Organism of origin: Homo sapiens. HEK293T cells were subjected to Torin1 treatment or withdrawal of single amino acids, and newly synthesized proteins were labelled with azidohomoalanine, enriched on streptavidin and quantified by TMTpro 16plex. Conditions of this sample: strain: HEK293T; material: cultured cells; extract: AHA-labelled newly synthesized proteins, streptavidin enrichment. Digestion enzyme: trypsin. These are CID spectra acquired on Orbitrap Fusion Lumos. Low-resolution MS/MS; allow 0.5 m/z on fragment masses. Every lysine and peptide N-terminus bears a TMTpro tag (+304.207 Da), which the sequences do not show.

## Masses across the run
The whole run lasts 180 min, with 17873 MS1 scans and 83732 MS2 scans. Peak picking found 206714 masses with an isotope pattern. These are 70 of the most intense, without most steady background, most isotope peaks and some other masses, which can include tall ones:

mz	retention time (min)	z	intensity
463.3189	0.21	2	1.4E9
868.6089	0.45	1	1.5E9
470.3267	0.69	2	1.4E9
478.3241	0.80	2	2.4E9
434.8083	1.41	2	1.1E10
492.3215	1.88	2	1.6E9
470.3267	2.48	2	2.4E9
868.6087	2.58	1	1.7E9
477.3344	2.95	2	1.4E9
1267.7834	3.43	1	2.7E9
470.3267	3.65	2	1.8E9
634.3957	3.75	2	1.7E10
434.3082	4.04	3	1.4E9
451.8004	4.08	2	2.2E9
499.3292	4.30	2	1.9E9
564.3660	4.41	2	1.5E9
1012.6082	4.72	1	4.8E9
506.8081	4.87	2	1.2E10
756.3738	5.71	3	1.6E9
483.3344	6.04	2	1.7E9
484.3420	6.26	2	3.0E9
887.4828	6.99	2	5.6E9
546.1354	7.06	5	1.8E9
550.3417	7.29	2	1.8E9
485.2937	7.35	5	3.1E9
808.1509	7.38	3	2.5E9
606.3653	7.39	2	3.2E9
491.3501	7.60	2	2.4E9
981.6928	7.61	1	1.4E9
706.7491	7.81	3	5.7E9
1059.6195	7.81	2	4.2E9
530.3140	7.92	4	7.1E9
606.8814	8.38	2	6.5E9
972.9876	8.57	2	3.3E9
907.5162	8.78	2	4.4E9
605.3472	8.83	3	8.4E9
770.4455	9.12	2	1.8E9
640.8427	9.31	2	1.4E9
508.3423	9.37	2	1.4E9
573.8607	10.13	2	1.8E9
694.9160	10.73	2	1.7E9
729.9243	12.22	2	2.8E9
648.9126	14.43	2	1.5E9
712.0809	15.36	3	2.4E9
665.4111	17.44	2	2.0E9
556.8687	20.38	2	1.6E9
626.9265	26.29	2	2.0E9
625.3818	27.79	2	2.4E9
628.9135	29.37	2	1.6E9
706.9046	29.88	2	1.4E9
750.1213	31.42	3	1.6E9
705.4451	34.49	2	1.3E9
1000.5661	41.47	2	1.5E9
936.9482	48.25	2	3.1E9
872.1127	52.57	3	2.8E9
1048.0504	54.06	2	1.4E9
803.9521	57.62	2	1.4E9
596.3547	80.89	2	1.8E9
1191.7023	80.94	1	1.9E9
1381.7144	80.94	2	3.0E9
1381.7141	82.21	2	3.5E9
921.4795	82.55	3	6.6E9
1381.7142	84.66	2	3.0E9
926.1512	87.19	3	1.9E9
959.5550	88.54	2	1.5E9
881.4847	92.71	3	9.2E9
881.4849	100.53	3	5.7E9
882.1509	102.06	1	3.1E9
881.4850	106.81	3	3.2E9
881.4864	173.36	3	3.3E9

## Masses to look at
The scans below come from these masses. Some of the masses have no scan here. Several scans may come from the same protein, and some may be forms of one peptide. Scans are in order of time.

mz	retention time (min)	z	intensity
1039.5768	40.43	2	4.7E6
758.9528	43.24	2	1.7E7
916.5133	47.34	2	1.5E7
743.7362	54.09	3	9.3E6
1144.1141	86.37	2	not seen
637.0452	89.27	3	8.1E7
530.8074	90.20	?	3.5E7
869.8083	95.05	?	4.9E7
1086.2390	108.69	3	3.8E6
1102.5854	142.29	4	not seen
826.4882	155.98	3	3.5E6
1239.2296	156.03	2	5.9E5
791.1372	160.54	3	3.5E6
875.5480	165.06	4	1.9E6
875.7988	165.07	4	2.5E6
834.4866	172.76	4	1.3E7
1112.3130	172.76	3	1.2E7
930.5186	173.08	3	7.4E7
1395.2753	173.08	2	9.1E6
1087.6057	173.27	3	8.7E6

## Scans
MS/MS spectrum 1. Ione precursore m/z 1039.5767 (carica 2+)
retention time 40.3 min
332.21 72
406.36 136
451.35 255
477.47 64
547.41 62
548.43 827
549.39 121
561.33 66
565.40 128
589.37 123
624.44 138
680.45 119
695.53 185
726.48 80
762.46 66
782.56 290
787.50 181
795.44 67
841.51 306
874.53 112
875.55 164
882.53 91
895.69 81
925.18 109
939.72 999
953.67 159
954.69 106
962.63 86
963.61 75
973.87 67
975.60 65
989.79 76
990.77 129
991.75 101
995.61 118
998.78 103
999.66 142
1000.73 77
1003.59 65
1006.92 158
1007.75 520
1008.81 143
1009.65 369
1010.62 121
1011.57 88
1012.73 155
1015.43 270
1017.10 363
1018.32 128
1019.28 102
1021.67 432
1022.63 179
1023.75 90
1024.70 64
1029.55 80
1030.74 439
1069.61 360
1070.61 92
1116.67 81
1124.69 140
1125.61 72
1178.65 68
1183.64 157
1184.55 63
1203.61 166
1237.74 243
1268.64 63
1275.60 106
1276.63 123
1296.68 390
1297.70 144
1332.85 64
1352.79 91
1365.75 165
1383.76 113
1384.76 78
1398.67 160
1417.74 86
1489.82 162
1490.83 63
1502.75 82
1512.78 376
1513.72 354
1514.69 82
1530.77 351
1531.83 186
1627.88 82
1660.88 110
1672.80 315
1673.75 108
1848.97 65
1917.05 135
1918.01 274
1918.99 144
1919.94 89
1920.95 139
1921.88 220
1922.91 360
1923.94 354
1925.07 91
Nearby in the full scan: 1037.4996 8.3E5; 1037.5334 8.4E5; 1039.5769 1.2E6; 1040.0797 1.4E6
Ions assigned:
451.35	y1 +K
548.43	y2 +P
695.53	y3 +F
782.56	y4 +S
895.69	y5 +I
1009.65	y6 +N
1124.69	y7 +D
1237.74	y8 +L
1352.79	y9 +D
1489.82	y10 +H
589.37	b3 +NGI
726.48	b4 +H
841.51	b5 +D
1069.61	b7 +LD
1183.64	b8 +N
1296.68	b9 +I
1383.76	b10 +S
1530.77	b11 +F
1627.88	b12 +P
1365.75	b10-18
1512.78	b11-18
561.33	a3
1268.64	a9
1030.74	parent-18^2
549.39	y2+i
1010.62	y6+i
1070.61	b7+i
1125.61	y7+i
1184.55	b8+i
1297.70	b9+i
1384.76	b10+i
1490.83	y10+i
1513.72	b11-18+i
1531.83	b11+i
Suggested sequence: NGIHDLDNISFPK
Probability: 99%

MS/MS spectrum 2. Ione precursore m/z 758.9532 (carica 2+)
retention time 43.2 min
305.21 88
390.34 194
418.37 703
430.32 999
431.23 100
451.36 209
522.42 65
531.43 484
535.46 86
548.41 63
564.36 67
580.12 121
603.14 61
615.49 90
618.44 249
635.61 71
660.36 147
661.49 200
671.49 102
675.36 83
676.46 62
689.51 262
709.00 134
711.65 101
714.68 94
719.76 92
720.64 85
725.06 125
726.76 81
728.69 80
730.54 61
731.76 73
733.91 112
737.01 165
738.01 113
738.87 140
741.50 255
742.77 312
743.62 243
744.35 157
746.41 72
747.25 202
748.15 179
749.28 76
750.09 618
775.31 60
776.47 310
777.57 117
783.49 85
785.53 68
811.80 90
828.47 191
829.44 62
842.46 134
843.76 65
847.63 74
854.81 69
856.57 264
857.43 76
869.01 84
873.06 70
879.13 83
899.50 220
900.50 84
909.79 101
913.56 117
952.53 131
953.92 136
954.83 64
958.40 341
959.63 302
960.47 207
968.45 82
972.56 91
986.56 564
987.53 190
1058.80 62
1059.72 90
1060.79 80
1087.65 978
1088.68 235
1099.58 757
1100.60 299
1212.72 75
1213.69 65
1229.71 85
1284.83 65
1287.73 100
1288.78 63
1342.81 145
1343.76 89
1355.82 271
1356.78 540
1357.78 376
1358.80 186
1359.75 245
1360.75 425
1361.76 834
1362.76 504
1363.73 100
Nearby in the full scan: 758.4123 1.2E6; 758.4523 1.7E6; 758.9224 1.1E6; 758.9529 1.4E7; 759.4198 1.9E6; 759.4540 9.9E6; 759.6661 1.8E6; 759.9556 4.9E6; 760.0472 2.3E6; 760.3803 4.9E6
Ions assigned:
430.32	y4
741.50	y7 +PVD
828.47	y8 +S
899.50	y9 +A
986.56	y10 +S
1099.58	y11 +L
418.37	b1 +L
531.43	b2 +L
618.44	b3 +S
689.51	b4 +A
776.47	b5 +S
972.56	b7 +PV
1087.65	b8 +D
1229.71	b10 +AA
1342.81	b11 +I
671.49	b4-18
1212.72	b10-17
390.34	a1
661.49	a4
750.09	parent-18^2
431.23	y4+i
777.57	b5+i
829.44	y8+i
900.50	y9+i
987.53	y10+i
1088.68	b8+i
1100.60	y11+i
1213.69	b10-17+i
1343.76	b11+i
Suggested sequence: LLSASPVDAAIR
Probability: 99%

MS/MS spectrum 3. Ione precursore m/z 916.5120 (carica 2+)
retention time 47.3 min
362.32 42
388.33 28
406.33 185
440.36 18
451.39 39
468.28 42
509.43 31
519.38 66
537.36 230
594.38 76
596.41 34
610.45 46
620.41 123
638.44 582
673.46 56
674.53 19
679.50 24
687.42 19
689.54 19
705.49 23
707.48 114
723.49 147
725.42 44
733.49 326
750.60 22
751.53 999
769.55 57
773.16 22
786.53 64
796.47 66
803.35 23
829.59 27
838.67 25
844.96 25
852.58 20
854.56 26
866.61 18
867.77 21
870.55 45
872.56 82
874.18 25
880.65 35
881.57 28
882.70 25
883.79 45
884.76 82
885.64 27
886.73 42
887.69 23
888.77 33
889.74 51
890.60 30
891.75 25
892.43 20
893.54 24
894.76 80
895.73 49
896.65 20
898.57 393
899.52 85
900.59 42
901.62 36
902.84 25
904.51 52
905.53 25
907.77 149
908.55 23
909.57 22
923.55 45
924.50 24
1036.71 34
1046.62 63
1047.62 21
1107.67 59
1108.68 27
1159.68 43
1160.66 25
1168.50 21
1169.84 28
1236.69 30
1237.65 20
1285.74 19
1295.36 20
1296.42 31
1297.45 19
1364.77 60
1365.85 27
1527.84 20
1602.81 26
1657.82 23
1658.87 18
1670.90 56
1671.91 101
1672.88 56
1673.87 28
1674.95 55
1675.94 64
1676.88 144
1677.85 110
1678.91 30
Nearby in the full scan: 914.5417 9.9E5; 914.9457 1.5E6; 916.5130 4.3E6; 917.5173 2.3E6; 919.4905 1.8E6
Ions assigned:
673.46	y6
786.53	y7 +L
923.55	y8 +H
1036.71	y9 +L
1107.67	y10 +A
1236.69	y11 +E
1364.77	y12 +Q
468.28	b1 +Y
596.41	b2 +Q
725.42	b3 +E
796.47	b4 +A
909.57	b5 +L
1046.62	b6 +H
1159.68	b7 +L
769.55	y7-17
707.48	b3-18
892.43	b5-17
1285.74	b9-18
1527.84	b11-17
440.36	a1
907.77	parent-18^2
674.53	y6+i
924.50	y8+i
1047.62	b6+i
1108.68	y10+i
1160.66	b7+i
1237.65	y11+i
1365.85	y12+i
Suggested sequence: YQEALHLGSQLLR
Probability: 90%

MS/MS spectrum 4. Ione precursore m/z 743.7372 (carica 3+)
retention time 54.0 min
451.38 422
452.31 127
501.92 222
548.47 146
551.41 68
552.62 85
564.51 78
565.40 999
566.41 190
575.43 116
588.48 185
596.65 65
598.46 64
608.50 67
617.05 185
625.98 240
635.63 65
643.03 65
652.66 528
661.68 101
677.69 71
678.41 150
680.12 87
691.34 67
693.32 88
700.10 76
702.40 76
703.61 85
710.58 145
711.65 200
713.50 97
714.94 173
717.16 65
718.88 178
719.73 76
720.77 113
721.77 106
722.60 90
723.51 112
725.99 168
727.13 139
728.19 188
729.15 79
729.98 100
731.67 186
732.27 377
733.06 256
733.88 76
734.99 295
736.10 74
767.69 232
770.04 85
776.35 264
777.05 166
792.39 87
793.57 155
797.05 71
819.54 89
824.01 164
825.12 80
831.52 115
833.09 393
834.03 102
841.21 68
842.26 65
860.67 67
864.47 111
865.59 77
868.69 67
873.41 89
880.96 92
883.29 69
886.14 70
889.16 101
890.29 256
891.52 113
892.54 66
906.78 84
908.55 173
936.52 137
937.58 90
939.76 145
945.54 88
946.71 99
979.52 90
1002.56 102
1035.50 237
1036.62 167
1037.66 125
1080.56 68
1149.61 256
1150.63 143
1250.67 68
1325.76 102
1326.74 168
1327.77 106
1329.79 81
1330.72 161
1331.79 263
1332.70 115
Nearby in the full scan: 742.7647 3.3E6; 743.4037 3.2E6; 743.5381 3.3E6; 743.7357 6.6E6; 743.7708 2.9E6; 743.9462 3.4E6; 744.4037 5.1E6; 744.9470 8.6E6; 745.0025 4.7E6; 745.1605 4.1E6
Ions assigned:
451.38	y1 +K
565.40	y2 +N
678.41	y3 +I
793.57	y4 +D
908.55	y5 +D
979.52	y6 +A
1080.56	y7 +T
643.03	y9^2 +GF
700.10	y10^2 +N
588.48	b3 +GLL
831.52	b5 +DQ
945.54	b6 +N
1002.56	b7 +G
501.92	b7^2
1149.61	b8 +F
575.43	b8^2
1250.67	b9 +T
625.98	b9^2
661.68	b10^2 +A
718.88	b11^2 +D
833.09	b13^2 +DI
890.29	b14^2 +N
652.66	b10-18^2
452.31	y1+i
566.41	y2+i
1150.63	b8+i
Suggested sequence: GLLDQNGFTADDINK
Probability: 99%

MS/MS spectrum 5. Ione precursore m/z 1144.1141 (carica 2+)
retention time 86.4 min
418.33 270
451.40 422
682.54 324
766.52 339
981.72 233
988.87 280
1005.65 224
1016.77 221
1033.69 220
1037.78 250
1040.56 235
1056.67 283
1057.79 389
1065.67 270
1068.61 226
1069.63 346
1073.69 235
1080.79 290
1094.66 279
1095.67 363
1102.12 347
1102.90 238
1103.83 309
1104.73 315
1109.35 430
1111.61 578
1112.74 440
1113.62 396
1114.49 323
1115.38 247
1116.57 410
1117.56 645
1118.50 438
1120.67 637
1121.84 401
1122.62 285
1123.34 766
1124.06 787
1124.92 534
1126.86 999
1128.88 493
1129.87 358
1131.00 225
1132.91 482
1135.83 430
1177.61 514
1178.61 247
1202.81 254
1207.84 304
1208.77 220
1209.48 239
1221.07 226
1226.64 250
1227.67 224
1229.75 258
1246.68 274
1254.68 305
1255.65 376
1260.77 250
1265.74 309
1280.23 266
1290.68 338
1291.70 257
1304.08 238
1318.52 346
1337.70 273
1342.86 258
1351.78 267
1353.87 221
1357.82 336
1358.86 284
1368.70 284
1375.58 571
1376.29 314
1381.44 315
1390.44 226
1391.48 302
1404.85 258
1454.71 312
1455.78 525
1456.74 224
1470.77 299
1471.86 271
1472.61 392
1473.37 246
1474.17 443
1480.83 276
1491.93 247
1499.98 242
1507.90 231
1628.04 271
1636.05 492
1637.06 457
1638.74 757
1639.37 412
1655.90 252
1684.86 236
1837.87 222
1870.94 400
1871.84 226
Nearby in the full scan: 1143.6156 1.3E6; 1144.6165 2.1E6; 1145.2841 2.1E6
Ions assigned:
451.40	y3 +IYR
1068.61	y9
1254.68	y11 +SV
1454.71	y13 +SL
418.33	b1 +L
1033.69	b8
1120.67	b9 +S
1005.65	a8
1121.84	b9+i
Suggested sequence: LGGTSLSLSVMEVNSGIYR
Probability: 90%

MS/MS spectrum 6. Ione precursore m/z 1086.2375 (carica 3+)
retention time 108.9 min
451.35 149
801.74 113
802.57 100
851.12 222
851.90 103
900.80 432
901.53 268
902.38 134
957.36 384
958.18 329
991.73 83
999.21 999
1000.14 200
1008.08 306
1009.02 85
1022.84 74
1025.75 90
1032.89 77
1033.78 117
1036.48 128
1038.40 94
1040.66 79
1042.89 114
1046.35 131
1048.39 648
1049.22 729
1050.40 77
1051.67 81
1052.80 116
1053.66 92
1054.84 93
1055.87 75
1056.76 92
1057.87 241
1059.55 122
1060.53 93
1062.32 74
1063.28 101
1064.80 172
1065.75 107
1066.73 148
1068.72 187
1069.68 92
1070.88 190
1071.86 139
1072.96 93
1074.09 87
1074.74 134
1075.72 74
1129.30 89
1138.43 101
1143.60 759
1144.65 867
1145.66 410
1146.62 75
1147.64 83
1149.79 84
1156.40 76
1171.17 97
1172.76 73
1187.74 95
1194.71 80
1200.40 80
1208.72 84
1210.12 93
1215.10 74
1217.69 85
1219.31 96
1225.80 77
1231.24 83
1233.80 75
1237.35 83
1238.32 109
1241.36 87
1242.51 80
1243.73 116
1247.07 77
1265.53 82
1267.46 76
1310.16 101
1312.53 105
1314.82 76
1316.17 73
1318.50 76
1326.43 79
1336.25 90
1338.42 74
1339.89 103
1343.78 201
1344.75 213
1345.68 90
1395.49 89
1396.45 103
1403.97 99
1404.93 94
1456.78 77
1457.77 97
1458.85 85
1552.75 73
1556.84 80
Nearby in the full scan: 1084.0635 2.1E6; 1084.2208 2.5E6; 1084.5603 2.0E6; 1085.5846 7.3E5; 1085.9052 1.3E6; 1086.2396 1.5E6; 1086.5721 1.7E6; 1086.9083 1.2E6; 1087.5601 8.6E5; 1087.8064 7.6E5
Ions assigned:
451.35	y1 +K
1143.60	y7
1343.78	y9 +TV
1456.78	y10 +I
1326.43	y22^2
900.80	b15^2
957.36	b16^2 +I
1008.08	b17^2 +T
1057.87	b18^2 +V
1237.35	b21^2 +PFD
1225.80	y8-17
999.21	b17-18^2
Suggested sequence: ETAHSVLGSDAN[+0.9840]DVVITVPFDFGEK
Probability: 75%

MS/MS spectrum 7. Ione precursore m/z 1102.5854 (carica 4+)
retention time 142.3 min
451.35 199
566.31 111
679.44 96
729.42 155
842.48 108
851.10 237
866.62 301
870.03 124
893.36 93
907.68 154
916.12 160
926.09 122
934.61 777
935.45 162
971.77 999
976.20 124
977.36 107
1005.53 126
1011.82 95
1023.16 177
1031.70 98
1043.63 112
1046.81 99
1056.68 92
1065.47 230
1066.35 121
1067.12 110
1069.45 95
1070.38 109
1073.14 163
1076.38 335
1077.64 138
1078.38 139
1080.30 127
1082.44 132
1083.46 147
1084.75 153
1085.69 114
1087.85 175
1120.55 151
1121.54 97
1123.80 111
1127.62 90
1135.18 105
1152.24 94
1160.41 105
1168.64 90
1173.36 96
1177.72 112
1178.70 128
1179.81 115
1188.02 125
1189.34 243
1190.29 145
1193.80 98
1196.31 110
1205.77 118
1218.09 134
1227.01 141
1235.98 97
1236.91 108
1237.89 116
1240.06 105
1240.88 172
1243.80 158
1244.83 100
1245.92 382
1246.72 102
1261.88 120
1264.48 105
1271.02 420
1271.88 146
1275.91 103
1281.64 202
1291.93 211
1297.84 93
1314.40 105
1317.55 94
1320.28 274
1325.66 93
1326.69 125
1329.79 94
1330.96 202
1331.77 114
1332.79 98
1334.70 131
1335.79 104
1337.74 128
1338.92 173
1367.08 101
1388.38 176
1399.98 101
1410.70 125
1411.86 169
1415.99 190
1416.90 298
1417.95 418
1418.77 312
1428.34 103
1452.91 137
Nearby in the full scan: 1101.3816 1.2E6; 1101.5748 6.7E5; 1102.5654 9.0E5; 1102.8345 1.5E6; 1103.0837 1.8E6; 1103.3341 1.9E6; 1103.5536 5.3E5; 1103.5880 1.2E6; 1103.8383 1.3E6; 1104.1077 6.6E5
Ions assigned:
451.35	y1 +K
566.31	y2 +D
729.42	y3 +Y
866.62	y4 +H
1065.47	y6 +AQ
1178.70	y7 +L
1271.02	y18^2
1399.98	y20^2 +EE
679.44	b3 +LFN
1005.53	b6 +PND
1120.55	b7 +D
1177.72	b8 +G
934.61	b11^2 +KEE
1031.70	b13^2 +PP
1189.34	b16^2 +TTL
1245.92	b17^2 +L
1338.92	b18^2 +W
1388.38	b19^2 +V
1066.35	y6+i
1121.54	b7+i
1179.81	y7+i
Suggested sequence: LFNPNDDGKEEPPTTLLWVQYYLAQHYDK
Probability: 99%

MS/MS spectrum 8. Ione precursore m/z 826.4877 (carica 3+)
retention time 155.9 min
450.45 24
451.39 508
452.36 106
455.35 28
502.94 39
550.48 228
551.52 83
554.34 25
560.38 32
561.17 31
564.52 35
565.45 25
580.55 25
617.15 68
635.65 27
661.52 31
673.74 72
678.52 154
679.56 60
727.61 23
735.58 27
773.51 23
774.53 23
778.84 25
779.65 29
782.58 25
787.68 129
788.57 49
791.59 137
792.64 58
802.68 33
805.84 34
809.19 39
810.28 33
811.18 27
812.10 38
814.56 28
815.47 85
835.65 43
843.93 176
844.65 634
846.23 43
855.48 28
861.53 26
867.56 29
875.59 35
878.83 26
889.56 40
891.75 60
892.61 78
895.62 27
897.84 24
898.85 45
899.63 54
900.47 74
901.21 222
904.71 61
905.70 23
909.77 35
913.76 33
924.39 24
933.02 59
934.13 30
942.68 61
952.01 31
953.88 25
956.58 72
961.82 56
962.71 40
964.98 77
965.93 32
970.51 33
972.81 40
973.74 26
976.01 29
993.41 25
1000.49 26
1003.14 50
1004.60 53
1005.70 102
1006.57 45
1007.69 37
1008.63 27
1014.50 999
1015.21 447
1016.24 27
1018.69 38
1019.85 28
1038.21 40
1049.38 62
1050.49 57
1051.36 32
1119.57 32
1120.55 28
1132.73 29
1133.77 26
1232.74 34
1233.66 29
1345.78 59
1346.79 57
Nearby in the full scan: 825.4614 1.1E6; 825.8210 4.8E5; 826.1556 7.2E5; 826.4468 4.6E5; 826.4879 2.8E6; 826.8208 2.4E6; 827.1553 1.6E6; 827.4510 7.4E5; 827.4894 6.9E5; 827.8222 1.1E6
Ions assigned:
451.39	y1 +K
550.48	y2 +V
678.52	y3 +Q
791.59	y4 +L
904.71	y5 +L
1018.69	y6 +N
1132.73	y7 +N
1004.60	b7
1119.57	b8 +D
1232.74	b9 +L
1345.78	b10 +I
787.68	b12^2 +NN
843.93	b13^2 +L
1014.50	b16^2 +LQV
452.36	y1+i
551.52	y2+i
679.56	y3+i
792.64	y4+i
905.70	y5+i
1019.85	y6+i
1120.55	b8+i
1133.77	y7+i
1233.66	b9+i
1346.79	b10+i
Suggested sequence: EISGEAIDLINNLLQVK
Probability: 99%

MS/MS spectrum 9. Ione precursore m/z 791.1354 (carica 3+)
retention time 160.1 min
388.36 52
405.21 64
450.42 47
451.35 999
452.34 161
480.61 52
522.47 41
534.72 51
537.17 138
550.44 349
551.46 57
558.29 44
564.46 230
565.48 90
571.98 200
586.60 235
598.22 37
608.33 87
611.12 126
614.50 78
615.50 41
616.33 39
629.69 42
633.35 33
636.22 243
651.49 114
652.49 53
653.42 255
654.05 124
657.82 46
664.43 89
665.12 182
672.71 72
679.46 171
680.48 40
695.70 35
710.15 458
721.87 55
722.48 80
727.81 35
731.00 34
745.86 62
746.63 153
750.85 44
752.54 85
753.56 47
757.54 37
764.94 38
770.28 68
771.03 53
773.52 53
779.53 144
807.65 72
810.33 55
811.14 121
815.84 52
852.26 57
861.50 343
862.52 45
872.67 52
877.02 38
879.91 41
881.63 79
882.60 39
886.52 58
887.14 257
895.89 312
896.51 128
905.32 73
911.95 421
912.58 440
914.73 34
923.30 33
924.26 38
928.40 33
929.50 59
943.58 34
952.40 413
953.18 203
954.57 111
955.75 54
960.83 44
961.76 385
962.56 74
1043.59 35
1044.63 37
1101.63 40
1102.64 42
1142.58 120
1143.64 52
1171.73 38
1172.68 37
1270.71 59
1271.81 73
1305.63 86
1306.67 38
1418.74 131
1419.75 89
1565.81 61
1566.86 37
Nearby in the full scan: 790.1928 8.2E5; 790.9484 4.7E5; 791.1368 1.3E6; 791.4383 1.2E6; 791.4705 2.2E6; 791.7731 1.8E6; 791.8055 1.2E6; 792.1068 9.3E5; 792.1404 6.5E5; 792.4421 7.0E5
Ions assigned:
451.35	y1 +K
564.46	y2 +L
651.49	y3 +S
752.54	y4 +T
881.63	y5 +E
1044.63	y6 +Y
1101.63	y7 +G
1171.73	b8
586.60	b8^2
1270.71	b9 +V
636.22	b9^2
664.43	b10^2 +G
895.89	b14-18^2
952.40	b15-18^2
452.34	y1+i
565.48	y2+i
652.49	y3+i
753.56	y4+i
882.60	y5+i
Suggested sequence: VAIIEELVVGYETSLK
Probability: 90%

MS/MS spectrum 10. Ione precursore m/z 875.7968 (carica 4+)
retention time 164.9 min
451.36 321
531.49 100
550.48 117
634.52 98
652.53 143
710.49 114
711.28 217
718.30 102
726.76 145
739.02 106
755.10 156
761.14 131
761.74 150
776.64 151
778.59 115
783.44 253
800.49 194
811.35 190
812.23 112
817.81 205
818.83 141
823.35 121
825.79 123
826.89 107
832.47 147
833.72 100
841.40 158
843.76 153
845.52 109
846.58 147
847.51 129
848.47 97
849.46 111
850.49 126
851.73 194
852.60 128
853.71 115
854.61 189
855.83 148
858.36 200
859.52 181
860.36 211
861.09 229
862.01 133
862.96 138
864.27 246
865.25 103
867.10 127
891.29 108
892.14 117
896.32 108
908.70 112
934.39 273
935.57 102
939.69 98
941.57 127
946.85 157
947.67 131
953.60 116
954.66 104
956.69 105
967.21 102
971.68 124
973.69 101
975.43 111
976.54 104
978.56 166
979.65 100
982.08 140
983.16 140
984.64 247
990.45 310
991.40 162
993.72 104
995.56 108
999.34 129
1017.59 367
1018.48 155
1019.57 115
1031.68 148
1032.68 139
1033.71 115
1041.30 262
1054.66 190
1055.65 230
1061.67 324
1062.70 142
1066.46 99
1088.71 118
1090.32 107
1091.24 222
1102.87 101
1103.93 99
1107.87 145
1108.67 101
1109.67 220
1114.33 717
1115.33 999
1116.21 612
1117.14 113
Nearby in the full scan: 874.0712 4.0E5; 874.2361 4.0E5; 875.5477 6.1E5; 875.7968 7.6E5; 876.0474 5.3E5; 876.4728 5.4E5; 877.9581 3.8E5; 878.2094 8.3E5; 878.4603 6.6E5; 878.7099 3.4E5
Ions assigned:
451.36	y1 +K
550.48	y2 +V
891.29	y10^2
634.52	b3 +VET
973.69	b6 +PLE
990.45	b12^2
Suggested sequence: VETPLEEAIKFLTPLKNLVK picked at isotope +1
Probability: 75%
Alternatives: VETPLEEAIKFLTPLKN[+0.9840]LVK, probability 5%
Deamidation and a 13C precursor both add about 1 Da.

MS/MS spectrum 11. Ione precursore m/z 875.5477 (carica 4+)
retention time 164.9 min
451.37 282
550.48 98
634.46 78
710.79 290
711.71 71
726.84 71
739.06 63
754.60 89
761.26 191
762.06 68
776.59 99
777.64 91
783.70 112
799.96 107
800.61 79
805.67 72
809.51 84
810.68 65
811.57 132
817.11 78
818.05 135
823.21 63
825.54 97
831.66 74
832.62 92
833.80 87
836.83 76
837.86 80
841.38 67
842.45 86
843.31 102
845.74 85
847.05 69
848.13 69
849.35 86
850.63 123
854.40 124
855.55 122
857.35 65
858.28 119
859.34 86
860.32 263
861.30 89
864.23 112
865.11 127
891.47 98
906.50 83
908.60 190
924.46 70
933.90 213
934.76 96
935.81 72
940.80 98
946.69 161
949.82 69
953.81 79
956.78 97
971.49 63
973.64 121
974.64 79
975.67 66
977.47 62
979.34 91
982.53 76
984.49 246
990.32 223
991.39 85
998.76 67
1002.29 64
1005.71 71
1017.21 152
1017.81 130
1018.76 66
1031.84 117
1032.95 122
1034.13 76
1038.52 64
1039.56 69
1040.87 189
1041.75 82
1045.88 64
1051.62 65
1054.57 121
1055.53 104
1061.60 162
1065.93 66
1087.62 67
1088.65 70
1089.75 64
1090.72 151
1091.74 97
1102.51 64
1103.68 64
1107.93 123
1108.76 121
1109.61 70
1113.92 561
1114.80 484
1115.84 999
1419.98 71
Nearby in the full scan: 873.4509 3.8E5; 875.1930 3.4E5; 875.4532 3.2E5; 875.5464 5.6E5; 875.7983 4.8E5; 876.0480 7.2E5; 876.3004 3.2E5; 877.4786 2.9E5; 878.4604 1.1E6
Ions assigned:
451.37	y1 +K
550.48	y2 +V
1419.98	y7
891.47	y10^2 +FLT
1032.95	y19^3
634.46	b3 +VET
973.64	b6 +PLE
1102.51	b7 +E
860.32	b10^2 +AIK
933.90	b11^2 +F
990.32	b12^2 +L
1040.87	b13^2 +T
1017.21	b19^3
1031.84	b13-18^2
974.64	b6+i
Suggested sequence: VETPLEEAIKFLTPLKNLVK
Probability: 99%

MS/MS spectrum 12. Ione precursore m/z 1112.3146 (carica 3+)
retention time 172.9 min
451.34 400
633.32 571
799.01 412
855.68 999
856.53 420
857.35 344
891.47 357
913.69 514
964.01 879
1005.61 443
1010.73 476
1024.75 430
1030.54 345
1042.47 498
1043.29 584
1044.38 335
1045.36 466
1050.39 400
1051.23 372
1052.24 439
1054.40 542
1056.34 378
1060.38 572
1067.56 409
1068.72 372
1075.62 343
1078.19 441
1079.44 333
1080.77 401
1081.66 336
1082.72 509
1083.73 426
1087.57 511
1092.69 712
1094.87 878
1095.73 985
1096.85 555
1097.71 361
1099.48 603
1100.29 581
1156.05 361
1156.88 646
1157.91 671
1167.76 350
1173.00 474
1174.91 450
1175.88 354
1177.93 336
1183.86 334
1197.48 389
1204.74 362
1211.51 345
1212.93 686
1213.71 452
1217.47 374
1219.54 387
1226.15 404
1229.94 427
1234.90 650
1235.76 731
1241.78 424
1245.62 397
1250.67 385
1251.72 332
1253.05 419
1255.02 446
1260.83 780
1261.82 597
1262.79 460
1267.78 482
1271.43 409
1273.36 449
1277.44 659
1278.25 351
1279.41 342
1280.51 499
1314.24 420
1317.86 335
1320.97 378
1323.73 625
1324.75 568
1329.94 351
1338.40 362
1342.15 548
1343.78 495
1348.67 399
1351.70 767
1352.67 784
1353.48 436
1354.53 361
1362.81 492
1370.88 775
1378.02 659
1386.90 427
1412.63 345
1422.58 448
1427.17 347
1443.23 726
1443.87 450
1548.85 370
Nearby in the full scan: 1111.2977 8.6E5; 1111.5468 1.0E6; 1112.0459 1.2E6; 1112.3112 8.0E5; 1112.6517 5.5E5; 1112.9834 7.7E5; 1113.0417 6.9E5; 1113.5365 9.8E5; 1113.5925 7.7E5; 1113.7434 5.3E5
Ions assigned:
451.34	y1 +K
1024.75	y6
1323.73	y9 +ADL
1082.72	y17^2
913.69	b11^2
1212.93	b17^2
1277.44	b18^2 +E
1320.97	b19^2 +S
1324.75	y9+i
Suggested sequence: LKGYTNWAIGLSVADLIESMLK
Probability: 95%

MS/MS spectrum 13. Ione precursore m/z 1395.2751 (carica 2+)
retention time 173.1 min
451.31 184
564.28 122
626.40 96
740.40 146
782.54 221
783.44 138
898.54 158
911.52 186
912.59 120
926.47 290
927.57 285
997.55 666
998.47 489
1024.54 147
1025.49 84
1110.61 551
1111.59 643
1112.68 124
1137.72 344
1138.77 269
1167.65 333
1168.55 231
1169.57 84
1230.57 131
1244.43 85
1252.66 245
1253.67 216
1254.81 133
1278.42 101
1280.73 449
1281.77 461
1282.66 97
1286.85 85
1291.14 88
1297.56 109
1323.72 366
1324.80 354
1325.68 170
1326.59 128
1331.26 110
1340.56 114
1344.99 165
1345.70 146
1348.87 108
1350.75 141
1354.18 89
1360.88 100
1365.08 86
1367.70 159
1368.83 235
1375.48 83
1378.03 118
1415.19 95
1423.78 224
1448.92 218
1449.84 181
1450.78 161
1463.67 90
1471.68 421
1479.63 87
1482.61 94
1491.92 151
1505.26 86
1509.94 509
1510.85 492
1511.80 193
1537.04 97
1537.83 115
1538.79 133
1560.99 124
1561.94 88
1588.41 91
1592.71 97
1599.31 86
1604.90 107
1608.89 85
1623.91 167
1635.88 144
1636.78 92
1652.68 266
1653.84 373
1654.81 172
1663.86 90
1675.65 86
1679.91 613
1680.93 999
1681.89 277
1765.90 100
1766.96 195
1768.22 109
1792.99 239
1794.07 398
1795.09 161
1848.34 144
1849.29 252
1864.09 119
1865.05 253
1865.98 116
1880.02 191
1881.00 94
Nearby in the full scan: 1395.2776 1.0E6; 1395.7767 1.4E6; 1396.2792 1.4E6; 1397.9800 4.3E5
Compared with scan 12, the neutral mass is about 545.39 Da lighter. Recurring here: that scan's y1, y6 and y9.
Ions assigned:
451.31	y1 +K
564.28	y2 +L
782.54	y4 +SM
911.52	y5 +E
1024.54	y6 +I
1137.72	y7 +L
1252.66	y8 +D
1323.72	y9 +A
1509.94	y11 +SV
1679.91	y13 +GL
1792.99	y14 +I
1864.09	y15 +A
626.40	b3 +GYT
740.40	b4 +N
926.47	b5 +W
997.55	b6 +A
1110.61	b7 +I
1167.65	b8 +G
1280.73	b9 +L
1367.70	b10 +S
1537.83	b12 +VA
1765.90	b14 +DL
1604.90	y12-18
1350.75	b10-17
1635.88	b13-17
898.54	a5
783.44	y4+i
912.59	y5+i
998.47	b6+i
1025.49	y6+i
1138.77	y7+i
1168.55	b8+i
1253.67	y8+i
1324.80	y9+i
1510.85	y11+i
1538.79	b12+i
1636.78	b13-17+i
Suggested sequence: GYTNWAIGLSVADLIESMLK
Probability: 99%

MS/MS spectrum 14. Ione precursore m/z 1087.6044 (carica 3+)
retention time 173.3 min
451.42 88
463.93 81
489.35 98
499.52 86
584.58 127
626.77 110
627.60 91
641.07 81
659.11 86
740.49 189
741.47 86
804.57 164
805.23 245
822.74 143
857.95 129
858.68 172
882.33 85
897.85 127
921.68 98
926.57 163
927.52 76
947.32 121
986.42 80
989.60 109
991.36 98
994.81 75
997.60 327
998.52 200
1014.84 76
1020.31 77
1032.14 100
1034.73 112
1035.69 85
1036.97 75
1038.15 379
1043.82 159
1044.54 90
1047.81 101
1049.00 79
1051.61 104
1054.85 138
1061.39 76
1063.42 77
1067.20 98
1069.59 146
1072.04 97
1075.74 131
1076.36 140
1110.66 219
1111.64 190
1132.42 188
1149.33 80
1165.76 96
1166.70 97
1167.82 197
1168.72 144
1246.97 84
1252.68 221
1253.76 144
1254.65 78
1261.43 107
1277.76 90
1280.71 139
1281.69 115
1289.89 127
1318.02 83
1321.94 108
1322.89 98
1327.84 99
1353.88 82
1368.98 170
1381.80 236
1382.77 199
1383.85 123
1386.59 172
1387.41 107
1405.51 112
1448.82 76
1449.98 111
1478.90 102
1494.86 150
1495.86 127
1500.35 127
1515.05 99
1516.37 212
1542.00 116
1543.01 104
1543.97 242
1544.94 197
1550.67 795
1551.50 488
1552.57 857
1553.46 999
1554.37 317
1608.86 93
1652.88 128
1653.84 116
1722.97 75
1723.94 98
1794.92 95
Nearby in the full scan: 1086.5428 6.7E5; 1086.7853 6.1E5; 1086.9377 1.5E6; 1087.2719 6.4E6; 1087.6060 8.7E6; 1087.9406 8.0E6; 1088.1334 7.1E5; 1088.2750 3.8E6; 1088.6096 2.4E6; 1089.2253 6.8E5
Ions assigned: nothing assigned
Suggested sequence: unidentified

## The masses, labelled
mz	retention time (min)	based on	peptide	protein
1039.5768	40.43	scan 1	NGIHDLDNISFPK	PSMB2
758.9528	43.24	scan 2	LLSASPVDAAIR	AAAS
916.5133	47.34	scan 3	YQEALHLGSQLLR	PSMD11
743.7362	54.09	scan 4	GLLDQNGFTADDINK	HSPA14
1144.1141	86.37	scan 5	LGGTSLSLSVMEVNSGIYR	HSPA14
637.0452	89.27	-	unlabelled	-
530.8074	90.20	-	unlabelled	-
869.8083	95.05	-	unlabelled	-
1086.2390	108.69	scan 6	ETAHSVLGSDAN[+0.9840]DVVITVPFDFGEK (uncertain)	HSPA14, if the peptide is right
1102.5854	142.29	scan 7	LFNPNDDGKEEPPTTLLWVQYYLAQHYDK	NAA15
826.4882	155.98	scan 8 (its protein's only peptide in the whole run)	EISGEAIDLINNLLQVK	PRKD3 (rests on one peptide)
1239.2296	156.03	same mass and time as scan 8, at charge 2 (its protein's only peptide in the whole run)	EISGEAIDLINNLLQVK	PRKD3 (rests on one peptide)
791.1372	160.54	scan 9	VAIIEELVVGYETSLK	NAA15
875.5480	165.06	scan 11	VETPLEEAIKFLTPLKNLVK	NAA15
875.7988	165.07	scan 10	VETPLEEAIKFLTPLKNLVK picked at isotope +1 (uncertain)	NAA15
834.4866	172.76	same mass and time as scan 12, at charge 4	LKGYTNWAIGLSVADLIESMLK	LDHB
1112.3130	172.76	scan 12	LKGYTNWAIGLSVADLIESMLK	LDHB
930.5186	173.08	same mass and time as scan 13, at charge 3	GYTNWAIGLSVADLIESMLK	LDHB
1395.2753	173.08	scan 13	GYTNWAIGLSVADLIESMLK	LDHB
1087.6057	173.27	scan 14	unlabelled	-

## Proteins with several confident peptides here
- Scans 4 and 5: 2 peptides of Heat shock 70 kDa protein 14 (HSPA14, Q0VDF9). These scans cover residues 198-216 and 317-331 of its 509 residues. Scan 6 may belong here too.
- Scans 7, 9, 10 and 11: 3 peptides of N-alpha-acetyltransferase 15, NatA auxiliary subunit (NAA15, Q9BXJ9). These scans cover residues 339-354, 358-386 and 650-669 of its 866 residues.
- Scans 12 and 13: 2 peptides of L-lactate dehydrogenase B chain (LDHB, P07195). These scans cover residues 245-266 of its 334 residues.